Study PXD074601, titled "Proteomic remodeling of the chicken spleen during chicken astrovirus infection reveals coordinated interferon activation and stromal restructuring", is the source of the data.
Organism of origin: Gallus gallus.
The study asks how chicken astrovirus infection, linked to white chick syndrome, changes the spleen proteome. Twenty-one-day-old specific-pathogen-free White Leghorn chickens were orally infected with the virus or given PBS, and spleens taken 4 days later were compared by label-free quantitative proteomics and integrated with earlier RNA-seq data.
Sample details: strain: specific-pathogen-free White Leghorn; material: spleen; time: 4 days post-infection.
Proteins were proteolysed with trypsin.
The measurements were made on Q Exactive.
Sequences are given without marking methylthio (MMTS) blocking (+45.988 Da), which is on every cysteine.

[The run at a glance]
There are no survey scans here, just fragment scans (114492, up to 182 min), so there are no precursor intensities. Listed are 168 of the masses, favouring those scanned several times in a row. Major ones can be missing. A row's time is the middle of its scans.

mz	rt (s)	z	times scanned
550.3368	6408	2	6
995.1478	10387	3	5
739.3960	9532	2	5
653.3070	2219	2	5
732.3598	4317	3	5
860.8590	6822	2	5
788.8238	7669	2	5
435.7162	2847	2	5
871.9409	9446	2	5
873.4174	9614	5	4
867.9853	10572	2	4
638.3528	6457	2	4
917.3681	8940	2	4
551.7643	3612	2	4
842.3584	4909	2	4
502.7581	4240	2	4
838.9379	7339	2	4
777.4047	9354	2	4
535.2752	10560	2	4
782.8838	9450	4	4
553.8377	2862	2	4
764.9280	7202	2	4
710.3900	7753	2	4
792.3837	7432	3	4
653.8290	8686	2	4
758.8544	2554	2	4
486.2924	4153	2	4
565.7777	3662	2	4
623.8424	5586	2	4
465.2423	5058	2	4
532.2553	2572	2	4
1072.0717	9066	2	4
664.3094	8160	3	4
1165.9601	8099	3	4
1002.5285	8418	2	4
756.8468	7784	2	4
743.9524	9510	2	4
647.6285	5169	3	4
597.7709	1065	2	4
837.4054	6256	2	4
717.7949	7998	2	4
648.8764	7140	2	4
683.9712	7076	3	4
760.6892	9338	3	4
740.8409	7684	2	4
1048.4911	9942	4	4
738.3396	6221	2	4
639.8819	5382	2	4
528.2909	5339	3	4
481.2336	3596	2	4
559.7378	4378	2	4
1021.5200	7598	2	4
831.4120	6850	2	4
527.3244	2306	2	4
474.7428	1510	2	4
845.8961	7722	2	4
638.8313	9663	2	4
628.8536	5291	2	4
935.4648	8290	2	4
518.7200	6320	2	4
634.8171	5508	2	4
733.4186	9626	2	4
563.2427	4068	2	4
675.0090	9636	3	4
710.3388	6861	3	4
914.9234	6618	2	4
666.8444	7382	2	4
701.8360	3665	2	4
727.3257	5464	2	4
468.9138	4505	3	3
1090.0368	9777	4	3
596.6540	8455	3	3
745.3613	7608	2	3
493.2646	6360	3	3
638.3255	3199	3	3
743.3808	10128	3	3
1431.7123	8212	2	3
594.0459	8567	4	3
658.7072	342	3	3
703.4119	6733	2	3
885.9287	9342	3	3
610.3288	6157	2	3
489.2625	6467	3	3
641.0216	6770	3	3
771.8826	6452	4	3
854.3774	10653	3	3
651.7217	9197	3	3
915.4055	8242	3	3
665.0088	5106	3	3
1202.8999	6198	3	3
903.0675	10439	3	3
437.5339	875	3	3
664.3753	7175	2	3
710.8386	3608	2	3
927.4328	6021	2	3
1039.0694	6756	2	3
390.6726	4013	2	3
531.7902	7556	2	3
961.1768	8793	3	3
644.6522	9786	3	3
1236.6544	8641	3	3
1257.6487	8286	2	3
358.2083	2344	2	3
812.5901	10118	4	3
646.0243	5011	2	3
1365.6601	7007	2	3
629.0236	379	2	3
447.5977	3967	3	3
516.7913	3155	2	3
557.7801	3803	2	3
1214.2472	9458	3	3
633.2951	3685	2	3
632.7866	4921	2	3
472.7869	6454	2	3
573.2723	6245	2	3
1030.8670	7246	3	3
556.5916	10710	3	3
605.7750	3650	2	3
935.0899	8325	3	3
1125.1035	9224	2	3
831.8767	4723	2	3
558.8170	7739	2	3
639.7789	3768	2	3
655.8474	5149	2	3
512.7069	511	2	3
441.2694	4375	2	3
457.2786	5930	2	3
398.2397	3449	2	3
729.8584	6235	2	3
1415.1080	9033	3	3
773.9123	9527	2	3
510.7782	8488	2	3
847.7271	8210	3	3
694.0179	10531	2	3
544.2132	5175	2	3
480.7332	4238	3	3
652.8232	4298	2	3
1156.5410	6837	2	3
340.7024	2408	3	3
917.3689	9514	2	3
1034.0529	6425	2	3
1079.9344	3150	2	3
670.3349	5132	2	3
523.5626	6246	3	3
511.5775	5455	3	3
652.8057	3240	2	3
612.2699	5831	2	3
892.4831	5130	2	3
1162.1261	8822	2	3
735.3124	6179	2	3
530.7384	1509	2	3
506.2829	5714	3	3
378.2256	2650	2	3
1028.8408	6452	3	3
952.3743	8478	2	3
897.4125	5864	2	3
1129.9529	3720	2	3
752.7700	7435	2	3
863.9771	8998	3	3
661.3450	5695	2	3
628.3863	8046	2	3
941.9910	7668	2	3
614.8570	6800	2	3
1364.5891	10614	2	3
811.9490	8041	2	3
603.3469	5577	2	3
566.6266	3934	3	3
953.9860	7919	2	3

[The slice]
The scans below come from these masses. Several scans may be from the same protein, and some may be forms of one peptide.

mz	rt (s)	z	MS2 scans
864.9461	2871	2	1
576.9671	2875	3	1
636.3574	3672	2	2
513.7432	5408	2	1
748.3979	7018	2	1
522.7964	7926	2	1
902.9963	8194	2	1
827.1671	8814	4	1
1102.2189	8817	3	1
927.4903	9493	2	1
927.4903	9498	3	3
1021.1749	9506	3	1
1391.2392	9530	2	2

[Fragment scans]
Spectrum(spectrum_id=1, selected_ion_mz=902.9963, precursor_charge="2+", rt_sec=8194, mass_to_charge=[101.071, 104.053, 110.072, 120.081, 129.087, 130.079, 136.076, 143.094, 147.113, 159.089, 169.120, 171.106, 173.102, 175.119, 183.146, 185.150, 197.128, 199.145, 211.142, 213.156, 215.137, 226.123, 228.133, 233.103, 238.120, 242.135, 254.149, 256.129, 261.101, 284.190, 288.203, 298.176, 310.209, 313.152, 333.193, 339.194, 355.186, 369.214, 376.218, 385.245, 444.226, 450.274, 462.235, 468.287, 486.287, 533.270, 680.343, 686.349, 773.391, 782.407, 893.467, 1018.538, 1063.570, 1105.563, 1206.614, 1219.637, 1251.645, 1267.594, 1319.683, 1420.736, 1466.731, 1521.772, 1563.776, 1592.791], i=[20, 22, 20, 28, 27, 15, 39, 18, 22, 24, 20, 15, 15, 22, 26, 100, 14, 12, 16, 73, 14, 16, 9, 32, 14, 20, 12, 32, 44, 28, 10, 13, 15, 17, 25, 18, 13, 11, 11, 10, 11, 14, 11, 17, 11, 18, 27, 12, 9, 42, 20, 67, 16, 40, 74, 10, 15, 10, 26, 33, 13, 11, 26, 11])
Plausible peptides: {"IVATTLTSPQLFAEWK": "very strong, 99%"}
Source protein: Aspartate aminotransferase, cytoplasmic (GOT1, P00504)
Peaks accounted for:
101.071 Imm-Q
120.081 Imm-F
147.113 y1
159.089 Imm-W
213.156 b2
313.152 internal-SPQ
333.193 y2
385.245 b4
444.226 y3-H2O
462.235 y3
468.287 b5-H2O
486.287 b5
533.270 y4
680.343 y5
686.349 internal-PQLFAE
1018.538 y8
1105.563 y9
1206.614 y10
1319.683 y11
1420.736 y12
1521.772 y13

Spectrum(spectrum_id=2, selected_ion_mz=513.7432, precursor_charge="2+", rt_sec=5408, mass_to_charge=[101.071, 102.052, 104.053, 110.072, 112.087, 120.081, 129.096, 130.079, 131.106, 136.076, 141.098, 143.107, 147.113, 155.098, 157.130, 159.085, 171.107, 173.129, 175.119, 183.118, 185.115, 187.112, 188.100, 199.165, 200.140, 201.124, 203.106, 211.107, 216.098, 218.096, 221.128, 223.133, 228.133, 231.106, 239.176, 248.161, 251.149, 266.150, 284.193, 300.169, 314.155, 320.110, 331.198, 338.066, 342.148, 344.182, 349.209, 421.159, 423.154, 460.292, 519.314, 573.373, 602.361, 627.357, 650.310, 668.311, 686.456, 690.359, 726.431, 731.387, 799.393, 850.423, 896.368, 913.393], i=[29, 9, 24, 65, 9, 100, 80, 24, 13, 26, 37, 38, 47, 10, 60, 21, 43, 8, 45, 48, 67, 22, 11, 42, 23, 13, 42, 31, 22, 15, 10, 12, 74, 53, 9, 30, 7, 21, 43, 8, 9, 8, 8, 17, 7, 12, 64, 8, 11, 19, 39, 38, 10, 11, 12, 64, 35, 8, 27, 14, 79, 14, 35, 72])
Plausible peptides: {"INMCGLTTK": "very strong, 99%"}
Source protein: Aspartate aminotransferase, cytoplasmic (GOT1, P00504)
Peaks accounted for:
104.053 Imm-M
147.113 y1
200.140 a2
211.107 b2-NH3
228.133 b2
248.161 y2
320.110 internal-CGL
331.198 y3-H2O
338.066 internal-MCG
342.148 b3-NH3
349.209 y3
421.159 internal-CGLT
519.314 y5
668.311 y6
896.368 y8-NH3
913.393 y8

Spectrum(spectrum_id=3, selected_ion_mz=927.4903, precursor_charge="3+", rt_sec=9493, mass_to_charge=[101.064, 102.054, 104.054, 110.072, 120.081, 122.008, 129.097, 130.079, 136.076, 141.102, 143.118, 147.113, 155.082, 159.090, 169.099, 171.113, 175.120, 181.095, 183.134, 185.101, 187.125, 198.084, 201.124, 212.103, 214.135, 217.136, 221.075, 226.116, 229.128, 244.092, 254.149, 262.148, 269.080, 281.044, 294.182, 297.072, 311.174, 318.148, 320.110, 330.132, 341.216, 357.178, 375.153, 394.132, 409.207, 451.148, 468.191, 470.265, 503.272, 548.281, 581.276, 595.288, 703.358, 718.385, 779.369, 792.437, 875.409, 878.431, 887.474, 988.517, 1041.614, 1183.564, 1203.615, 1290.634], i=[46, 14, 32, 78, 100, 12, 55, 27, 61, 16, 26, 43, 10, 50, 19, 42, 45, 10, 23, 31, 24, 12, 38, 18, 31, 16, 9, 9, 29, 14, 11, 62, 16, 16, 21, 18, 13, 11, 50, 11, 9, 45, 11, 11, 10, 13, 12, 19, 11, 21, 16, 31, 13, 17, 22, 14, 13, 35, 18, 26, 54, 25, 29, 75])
Plausible peptides: {"VEQLIAGDGSLNHEYLPILGLPEFR": "strong, 90%"}
Source protein: Aspartate aminotransferase, cytoplasmic (GOT1, P00504)
Peaks accounted for:
102.054 Imm-E
110.072 Imm-H
120.081 Imm-F
136.076 Imm-Y
175.120 y1
201.124 a2
226.116 y3^2
244.092 internal-AGD
357.178 b3
470.265 b4
548.281 y4
718.385 y6
792.437 y13^2
1041.614 y9

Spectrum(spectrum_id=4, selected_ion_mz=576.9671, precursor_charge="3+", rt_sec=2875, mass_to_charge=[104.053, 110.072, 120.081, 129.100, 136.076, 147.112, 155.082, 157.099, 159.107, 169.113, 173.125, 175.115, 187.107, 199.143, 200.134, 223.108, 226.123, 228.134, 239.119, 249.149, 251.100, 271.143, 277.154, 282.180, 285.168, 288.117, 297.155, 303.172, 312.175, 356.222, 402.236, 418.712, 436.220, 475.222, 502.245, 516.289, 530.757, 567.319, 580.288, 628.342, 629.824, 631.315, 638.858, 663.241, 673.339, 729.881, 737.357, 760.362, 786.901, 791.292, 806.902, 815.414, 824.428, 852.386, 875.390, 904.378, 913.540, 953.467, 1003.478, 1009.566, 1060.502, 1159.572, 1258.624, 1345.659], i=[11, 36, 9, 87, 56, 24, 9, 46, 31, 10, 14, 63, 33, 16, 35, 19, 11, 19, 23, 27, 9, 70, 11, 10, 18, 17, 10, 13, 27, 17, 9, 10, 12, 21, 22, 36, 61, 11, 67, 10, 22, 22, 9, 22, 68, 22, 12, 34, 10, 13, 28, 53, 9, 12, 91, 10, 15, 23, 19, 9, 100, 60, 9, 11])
Plausible peptides: {"VGNLSVVGKDEDNVQR": "very strong, 99%"}
Source protein: Aspartate aminotransferase, cytoplasmic (GOT1, P00504)
Peaks accounted for:
129.100 a2
157.099 b2
187.107 internal-SV
199.143 internal-VV
228.134 internal-NL
271.143 b3
285.168 y2-H2O
303.172 y2
502.245 y8^2
516.289 y4
530.757 y9^2
580.288 y10^2
629.824 y11^2
631.315 y5
673.339 y12^2
729.881 y13^2
760.362 y6
786.901 y14^2
806.902 y15-NH3^2
815.414 y15^2
875.390 y7
1003.478 y8
1060.502 y9
1159.572 y10
1258.624 y11
1345.659 y12

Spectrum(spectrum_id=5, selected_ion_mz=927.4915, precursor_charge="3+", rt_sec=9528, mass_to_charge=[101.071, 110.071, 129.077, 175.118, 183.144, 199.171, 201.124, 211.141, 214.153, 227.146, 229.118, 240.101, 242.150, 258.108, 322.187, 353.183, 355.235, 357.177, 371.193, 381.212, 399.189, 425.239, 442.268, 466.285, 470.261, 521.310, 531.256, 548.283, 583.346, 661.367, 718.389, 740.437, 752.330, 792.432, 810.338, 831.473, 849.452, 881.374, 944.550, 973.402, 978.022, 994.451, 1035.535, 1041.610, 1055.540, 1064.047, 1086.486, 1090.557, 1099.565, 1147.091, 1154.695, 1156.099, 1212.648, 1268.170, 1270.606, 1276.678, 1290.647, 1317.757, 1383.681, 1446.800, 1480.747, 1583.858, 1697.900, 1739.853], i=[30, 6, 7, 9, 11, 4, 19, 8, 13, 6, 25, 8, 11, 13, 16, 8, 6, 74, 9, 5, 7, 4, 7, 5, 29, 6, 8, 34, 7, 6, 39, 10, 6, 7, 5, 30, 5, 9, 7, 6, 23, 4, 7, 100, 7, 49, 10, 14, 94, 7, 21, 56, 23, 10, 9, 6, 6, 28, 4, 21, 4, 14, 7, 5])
Same precursor as scan 3. Recurring here: scan 3's b3, b4, y1, y4, y6, y9 and y13^2.
Plausible peptides: {"VEQLIAGDGSLNHEYLPILGLPEFR": "very strong, 99%"}
Source protein: Aspartate aminotransferase, cytoplasmic (GOT1, P00504)
Peaks accounted for:
101.071 Imm-Q
110.071 Imm-H
175.118 y1
201.124 a2
229.118 b2
242.150 internal-QL
258.108 internal-EQ
322.187 y2
353.183 internal-EQL-H2O
355.235 internal-QLI
357.177 b3
371.193 internal-EQL
442.268 a4
470.261 b4
521.310 y9^2
531.256 y4-NH3
548.283 y4
583.346 b5
661.367 y5
718.389 y6
792.432 y13^2
831.473 y7
849.452 y14^2
944.550 y8
978.022 y17^2
1035.535 y18^2
1041.610 y9
1055.540 y19-NH3^2
1064.047 y19^2
1090.557 y20-H2O^2
1099.565 y20^2
1154.695 y10
1156.099 y21^2
1212.648 y22^2
1268.170 y23-NH3^2
1276.678 y23^2
1317.757 y11
1446.800 y12
1583.858 y13
1697.900 y14
1739.853 b16

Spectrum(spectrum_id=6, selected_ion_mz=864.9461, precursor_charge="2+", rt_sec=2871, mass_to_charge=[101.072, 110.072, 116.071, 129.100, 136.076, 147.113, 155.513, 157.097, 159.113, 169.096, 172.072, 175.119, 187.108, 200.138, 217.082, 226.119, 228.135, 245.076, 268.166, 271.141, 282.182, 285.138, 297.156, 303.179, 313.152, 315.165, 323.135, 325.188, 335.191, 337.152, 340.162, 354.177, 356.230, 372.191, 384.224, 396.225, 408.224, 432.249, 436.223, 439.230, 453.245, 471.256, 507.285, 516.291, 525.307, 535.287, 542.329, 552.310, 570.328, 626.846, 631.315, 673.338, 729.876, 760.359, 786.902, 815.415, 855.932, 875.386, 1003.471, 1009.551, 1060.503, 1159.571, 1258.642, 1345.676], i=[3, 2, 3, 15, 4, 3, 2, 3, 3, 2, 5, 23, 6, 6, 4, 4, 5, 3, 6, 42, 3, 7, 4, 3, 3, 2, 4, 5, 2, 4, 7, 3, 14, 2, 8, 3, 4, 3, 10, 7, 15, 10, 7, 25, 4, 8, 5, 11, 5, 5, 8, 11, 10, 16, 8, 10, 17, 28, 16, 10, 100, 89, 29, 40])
The same neutral mass as scan 4, at another charge and at about the same time. The peaks in common include scan 4's y9, y10, y11, y12, y12^2, y13^2, y14^2 and y15^2.
Plausible peptides: {"VGNLSVVGKDEDNVQR": "very strong, 99%"}
Source protein: Aspartate aminotransferase, cytoplasmic (GOT1, P00504)
Peaks accounted for:
101.072 Imm-Q
129.100 a2
157.097 b2
159.113 internal-SV-CO
169.096 internal-SV-H2O
172.072 internal-GN
175.119 y1
187.108 internal-SV
200.138 internal-NL-CO
217.082 internal-DE-CO
228.135 internal-NL
245.076 internal-DE
271.141 b3
297.156 internal-NLS-H2O
303.179 y2
315.165 internal-NLS
356.230 a4
372.191 internal-GNLS
384.224 b4
453.245 b5-H2O
471.256 b5
516.291 y4
542.329 a6
552.310 b6-H2O
570.328 b6
631.315 y5
673.338 y12^2
729.876 y13^2
760.359 y6
786.902 y14^2
815.415 y15^2
875.386 y7
1003.471 y8
1060.503 y9
1159.571 y10
1258.642 y11
1345.676 y12

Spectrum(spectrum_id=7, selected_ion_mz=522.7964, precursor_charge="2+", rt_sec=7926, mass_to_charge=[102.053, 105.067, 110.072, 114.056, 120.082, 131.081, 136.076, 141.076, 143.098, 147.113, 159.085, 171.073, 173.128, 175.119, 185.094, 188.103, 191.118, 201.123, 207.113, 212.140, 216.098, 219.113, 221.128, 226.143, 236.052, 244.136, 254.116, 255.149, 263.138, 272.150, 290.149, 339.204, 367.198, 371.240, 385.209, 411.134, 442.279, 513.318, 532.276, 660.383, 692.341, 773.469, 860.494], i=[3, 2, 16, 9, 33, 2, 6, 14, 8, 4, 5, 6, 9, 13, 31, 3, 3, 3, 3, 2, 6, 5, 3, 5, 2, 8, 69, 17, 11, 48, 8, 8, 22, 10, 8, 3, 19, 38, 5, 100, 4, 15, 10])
Plausible peptides: {"(ac)-AASIFAAVPR": "very strong, 99%"}
Source protein: Aspartate aminotransferase, cytoplasmic (GOT1, P00504)
Peaks accounted for:
114.056 b1
120.082 Imm-F
173.128 internal-SI-CO
175.119 y1
185.094 b2
191.118 internal-FA-CO
201.123 internal-SI
219.113 internal-FA
254.116 b3-H2O
255.149 y2-NH3
290.149 internal-FAA
339.204 internal-AAVP
367.198 b4-H2O
371.240 y3
385.209 b4
442.279 y4
513.318 y5
532.276 b5
660.383 y6
773.469 y7
860.494 y8

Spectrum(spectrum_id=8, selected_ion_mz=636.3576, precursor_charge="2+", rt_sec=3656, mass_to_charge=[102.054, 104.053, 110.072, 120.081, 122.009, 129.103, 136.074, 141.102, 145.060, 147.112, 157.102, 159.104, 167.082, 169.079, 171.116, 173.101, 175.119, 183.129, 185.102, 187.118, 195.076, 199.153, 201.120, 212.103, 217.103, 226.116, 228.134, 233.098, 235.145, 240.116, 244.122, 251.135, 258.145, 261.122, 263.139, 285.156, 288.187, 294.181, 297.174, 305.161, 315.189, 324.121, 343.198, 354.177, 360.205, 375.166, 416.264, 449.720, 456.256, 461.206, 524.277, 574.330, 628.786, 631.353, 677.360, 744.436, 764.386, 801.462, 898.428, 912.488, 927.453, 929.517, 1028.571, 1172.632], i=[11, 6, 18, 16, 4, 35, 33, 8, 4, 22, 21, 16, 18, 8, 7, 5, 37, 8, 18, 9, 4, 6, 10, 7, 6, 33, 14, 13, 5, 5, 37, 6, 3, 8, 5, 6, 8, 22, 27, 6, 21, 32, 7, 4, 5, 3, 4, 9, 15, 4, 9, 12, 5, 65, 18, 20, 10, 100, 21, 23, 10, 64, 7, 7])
Plausible peptides: {"VGSVQGLGGTGALR": "very strong, 99%"}
Source protein: Aspartate aminotransferase, cytoplasmic (GOT1, P00504)
Peaks accounted for:
129.103 a2
145.060 internal-GS
175.119 y1
226.116 b3-H2O
228.134 internal-VQ
285.156 internal-VQG
343.198 b4
416.264 y4
456.256 y10-H2O^2
574.330 y6
631.353 y7
744.436 y8
801.462 y9
912.488 y10-NH3
929.517 y10
1172.632 y13

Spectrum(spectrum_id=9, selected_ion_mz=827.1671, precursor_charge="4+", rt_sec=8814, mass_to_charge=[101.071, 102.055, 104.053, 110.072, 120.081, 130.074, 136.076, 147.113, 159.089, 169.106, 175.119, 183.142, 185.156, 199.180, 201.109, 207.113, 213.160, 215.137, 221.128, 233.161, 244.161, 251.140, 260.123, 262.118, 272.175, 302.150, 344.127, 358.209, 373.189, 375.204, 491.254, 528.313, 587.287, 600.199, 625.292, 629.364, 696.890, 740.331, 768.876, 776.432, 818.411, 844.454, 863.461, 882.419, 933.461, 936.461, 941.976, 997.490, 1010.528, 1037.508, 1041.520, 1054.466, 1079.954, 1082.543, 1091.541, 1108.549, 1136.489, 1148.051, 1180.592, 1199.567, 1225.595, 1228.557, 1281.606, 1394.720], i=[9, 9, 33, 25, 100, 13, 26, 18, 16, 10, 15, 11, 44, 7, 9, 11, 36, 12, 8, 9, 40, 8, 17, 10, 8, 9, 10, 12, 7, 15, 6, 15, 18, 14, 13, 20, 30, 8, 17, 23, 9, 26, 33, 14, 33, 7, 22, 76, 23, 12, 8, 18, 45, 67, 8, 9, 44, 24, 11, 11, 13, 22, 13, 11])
Plausible peptides: {"SRLESLGTPGTWNHITDQIGMFSFTGLNPK with an M+1 precursor": "strong, 90%"}
Source protein: Aspartate aminotransferase, cytoplasmic (GOT1, P00504)
Peaks accounted for:
101.071 Imm-Q
102.055 Imm-E
104.053 Imm-M
110.072 Imm-H
120.081 Imm-F
147.113 y1
159.089 Imm-W
215.137 internal-IT
302.150 internal-IGM
358.209 y3
491.254 b10-NH3^2
528.313 y5
629.364 y6
768.876 b14^2
776.432 y7
844.454 b8
863.461 y8
933.461 b17^2
997.490 b18^2
1010.528 y9
1082.543 b20^2
1148.051 b21^2
1180.592 y11-H2O

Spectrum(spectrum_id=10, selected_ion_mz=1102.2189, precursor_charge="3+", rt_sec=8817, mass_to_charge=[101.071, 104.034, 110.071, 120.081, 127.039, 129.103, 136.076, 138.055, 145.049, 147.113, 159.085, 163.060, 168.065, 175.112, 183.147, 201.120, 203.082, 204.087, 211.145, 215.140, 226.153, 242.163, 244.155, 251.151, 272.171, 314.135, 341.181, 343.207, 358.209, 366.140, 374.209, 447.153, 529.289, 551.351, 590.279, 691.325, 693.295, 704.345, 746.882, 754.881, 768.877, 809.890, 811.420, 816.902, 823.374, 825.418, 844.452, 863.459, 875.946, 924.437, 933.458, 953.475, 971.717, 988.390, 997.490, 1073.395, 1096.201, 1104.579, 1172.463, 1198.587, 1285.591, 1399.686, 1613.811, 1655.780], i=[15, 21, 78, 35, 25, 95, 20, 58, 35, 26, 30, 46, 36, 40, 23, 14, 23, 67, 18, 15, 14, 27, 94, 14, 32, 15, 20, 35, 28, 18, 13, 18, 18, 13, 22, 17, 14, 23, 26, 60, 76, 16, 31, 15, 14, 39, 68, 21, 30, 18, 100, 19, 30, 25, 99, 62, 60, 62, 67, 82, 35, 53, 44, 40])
Plausible peptides: {"SRLESLGTPGTWNHITDQIGMFSFTGLNPK": "strong, 90%"}
Source protein: Aspartate aminotransferase, cytoplasmic (GOT1, P00504)
Peaks accounted for:
101.071 Imm-Q
110.071 Imm-H
120.081 Imm-F
129.103 y1-H2O
147.113 y1
226.153 y2-H2O
341.181 y3-NH3
358.209 y3
768.877 b14^2
816.902 b15-NH3^2
825.418 b15^2
844.452 b8
863.459 y8
875.946 b16^2
924.437 b17-H2O^2
933.458 b17^2
953.475 y17^2
997.490 b18^2
1096.201 precursor-H2O^3
1198.587 y11
1399.686 b13
1655.780 y15

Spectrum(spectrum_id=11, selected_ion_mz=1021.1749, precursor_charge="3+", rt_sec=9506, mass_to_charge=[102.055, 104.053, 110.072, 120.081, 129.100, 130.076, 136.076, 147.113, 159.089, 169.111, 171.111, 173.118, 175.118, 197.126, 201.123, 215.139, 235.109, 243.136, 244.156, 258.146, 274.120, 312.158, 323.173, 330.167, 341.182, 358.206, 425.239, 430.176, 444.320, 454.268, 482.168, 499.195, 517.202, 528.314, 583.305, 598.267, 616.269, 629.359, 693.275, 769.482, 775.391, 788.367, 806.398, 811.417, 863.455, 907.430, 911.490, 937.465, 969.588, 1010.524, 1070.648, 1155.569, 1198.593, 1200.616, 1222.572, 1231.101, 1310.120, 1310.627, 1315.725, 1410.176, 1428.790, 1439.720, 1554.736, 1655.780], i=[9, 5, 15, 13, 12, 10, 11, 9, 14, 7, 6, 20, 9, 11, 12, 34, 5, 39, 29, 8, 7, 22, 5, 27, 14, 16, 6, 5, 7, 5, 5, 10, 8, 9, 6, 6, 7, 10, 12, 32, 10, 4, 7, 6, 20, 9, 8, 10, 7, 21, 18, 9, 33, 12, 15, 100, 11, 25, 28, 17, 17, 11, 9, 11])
Relative to scan 10, the neutral mass is about 243.13 Da lighter. Shared peaks include that scan's y1, y3, y8, y11 and y15.
Plausible peptides: {"LESLGTPGTWNHITDQIGMFSFTGLNPK": "very strong, 99%"}
Source protein: Aspartate aminotransferase, cytoplasmic (GOT1, P00504)
Peaks accounted for:
102.055 Imm-E
104.053 Imm-M
110.072 Imm-H
120.081 Imm-F
129.100 y1-H2O
147.113 y1
159.089 Imm-W
171.111 internal-LG
201.123 internal-SL
215.139 a2
235.109 internal-FS
243.136 b2
258.146 internal-SLG
312.158 b3-H2O
330.167 b3
341.182 y3-NH3
358.206 y3
425.239 b4-H2O
454.268 y4-NH3
528.314 y5
583.305 b6-H2O
629.359 y6
863.455 y8
1010.524 y9
1198.593 y11
1222.572 y22-NH3^2
1231.101 y22^2
1310.120 y24^2
1310.627 y24^2 13C
1410.176 y26^2
1439.720 y13
1554.736 y14
1655.780 y15

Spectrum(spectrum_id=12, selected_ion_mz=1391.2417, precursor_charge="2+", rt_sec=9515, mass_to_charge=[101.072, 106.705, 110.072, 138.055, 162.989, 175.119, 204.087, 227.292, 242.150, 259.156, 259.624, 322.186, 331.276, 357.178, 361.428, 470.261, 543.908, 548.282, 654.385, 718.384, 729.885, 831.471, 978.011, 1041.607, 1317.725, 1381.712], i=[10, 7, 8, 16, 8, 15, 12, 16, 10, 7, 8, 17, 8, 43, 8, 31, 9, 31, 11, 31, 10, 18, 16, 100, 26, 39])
Plausible peptides: {"VEQLIAGDGSLNHEYLPILGLPEFR with an M+1 precursor": "strong, 90%"}
Source protein: Aspartate aminotransferase, cytoplasmic (GOT1, P00504)
Peaks accounted for:
101.072 Imm-Q
110.072 Imm-H
175.119 y1
242.150 internal-QL
322.186 y2
357.178 b3
470.261 b4
548.282 y4
654.385 b6
718.384 y6
831.471 y7
978.011 y17^2
1041.607 y9
1381.712 precursor-H2O^2

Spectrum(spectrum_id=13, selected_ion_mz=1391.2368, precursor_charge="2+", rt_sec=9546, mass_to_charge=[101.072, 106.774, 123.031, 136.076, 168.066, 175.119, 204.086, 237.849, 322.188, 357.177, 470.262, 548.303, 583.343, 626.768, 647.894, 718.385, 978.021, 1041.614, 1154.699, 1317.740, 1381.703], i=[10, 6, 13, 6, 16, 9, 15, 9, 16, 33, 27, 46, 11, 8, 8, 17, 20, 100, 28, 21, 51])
Plausible peptides: {"VEQLIAGDGSLNHEYLPILGLPEFR with an M+1 precursor": "strong, 90%"}
Source protein: Aspartate aminotransferase, cytoplasmic (GOT1, P00504)
Peaks accounted for:
101.072 Imm-Q
136.076 Imm-Y
175.119 y1
322.188 y2
357.177 b3
470.262 b4
583.343 b5
718.385 y6
978.021 y17^2
1041.614 y9
1154.699 y10
1317.740 y11
1381.703 precursor-H2O^2

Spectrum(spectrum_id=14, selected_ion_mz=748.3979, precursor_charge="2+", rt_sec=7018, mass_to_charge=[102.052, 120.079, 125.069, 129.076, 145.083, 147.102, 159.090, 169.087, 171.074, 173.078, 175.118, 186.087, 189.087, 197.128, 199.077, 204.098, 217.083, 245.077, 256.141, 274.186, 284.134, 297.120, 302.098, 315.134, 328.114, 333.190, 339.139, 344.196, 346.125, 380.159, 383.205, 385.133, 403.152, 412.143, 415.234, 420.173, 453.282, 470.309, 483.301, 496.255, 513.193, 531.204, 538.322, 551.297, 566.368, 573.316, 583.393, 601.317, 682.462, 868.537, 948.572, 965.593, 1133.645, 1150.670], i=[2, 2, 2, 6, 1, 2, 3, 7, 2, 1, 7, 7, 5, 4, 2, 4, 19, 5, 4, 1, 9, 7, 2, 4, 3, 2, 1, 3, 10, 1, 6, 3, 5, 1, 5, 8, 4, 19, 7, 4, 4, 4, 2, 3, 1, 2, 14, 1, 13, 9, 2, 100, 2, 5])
Plausible peptides: {"TDEGQPWVLPVVR": "very strong, 99%"}
Source protein: Aspartate aminotransferase, cytoplasmic (GOT1, P00504)
Peaks accounted for:
159.090 Imm-W
175.118 y1
186.087 internal-GQ
189.087 a2
197.128 internal-PV
217.083 b2
245.077 internal-DE
274.186 y2
302.098 internal-DEG
328.114 b3-H2O
346.125 b3
383.205 internal-PWV
385.133 b4-H2O
453.282 y4-NH3
470.309 y4
483.301 y8^2
513.193 b5-H2O
531.204 b5
566.368 y5-NH3
583.393 y5
682.462 y6
868.537 y7
948.572 y8-NH3
965.593 y8
1133.645 y10-NH3
1150.670 y10

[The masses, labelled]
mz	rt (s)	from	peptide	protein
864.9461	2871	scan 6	VGNLSVVGKDEDNVQR	GOT1
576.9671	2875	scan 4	VGNLSVVGKDEDNVQR	GOT1
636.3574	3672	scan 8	VGSVQGLGGTGALR	GOT1
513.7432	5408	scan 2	INMCGLTTK	GOT1
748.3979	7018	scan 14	TDEGQPWVLPVVR	GOT1
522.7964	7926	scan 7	(ac)-AASIFAAVPR	GOT1
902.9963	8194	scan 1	IVATTLTSPQLFAEWK	GOT1
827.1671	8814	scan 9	SRLESLGTPGTWNHITDQIGMFSFTGLNPK with an M+1 precursor	GOT1
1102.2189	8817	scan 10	SRLESLGTPGTWNHITDQIGMFSFTGLNPK	GOT1
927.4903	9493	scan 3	VEQLIAGDGSLNHEYLPILGLPEFR	GOT1
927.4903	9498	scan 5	VEQLIAGDGSLNHEYLPILGLPEFR	GOT1
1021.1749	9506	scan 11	LESLGTPGTWNHITDQIGMFSFTGLNPK	GOT1
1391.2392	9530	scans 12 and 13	VEQLIAGDGSLNHEYLPILGLPEFR with an M+1 precursor	GOT1

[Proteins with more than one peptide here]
- Scans 1, 2, 3, 4, 5, 6, 7, 8, 9, 10, 11, 12, 13 and 14: 9 peptides of Aspartate aminotransferase, cytoplasmic (GOT1, P00504). These scans cover residues 2-11, 42-54, 56-80, 100-113, 267-282, 305-320, 339-368 and 387-395 of its 412 residues.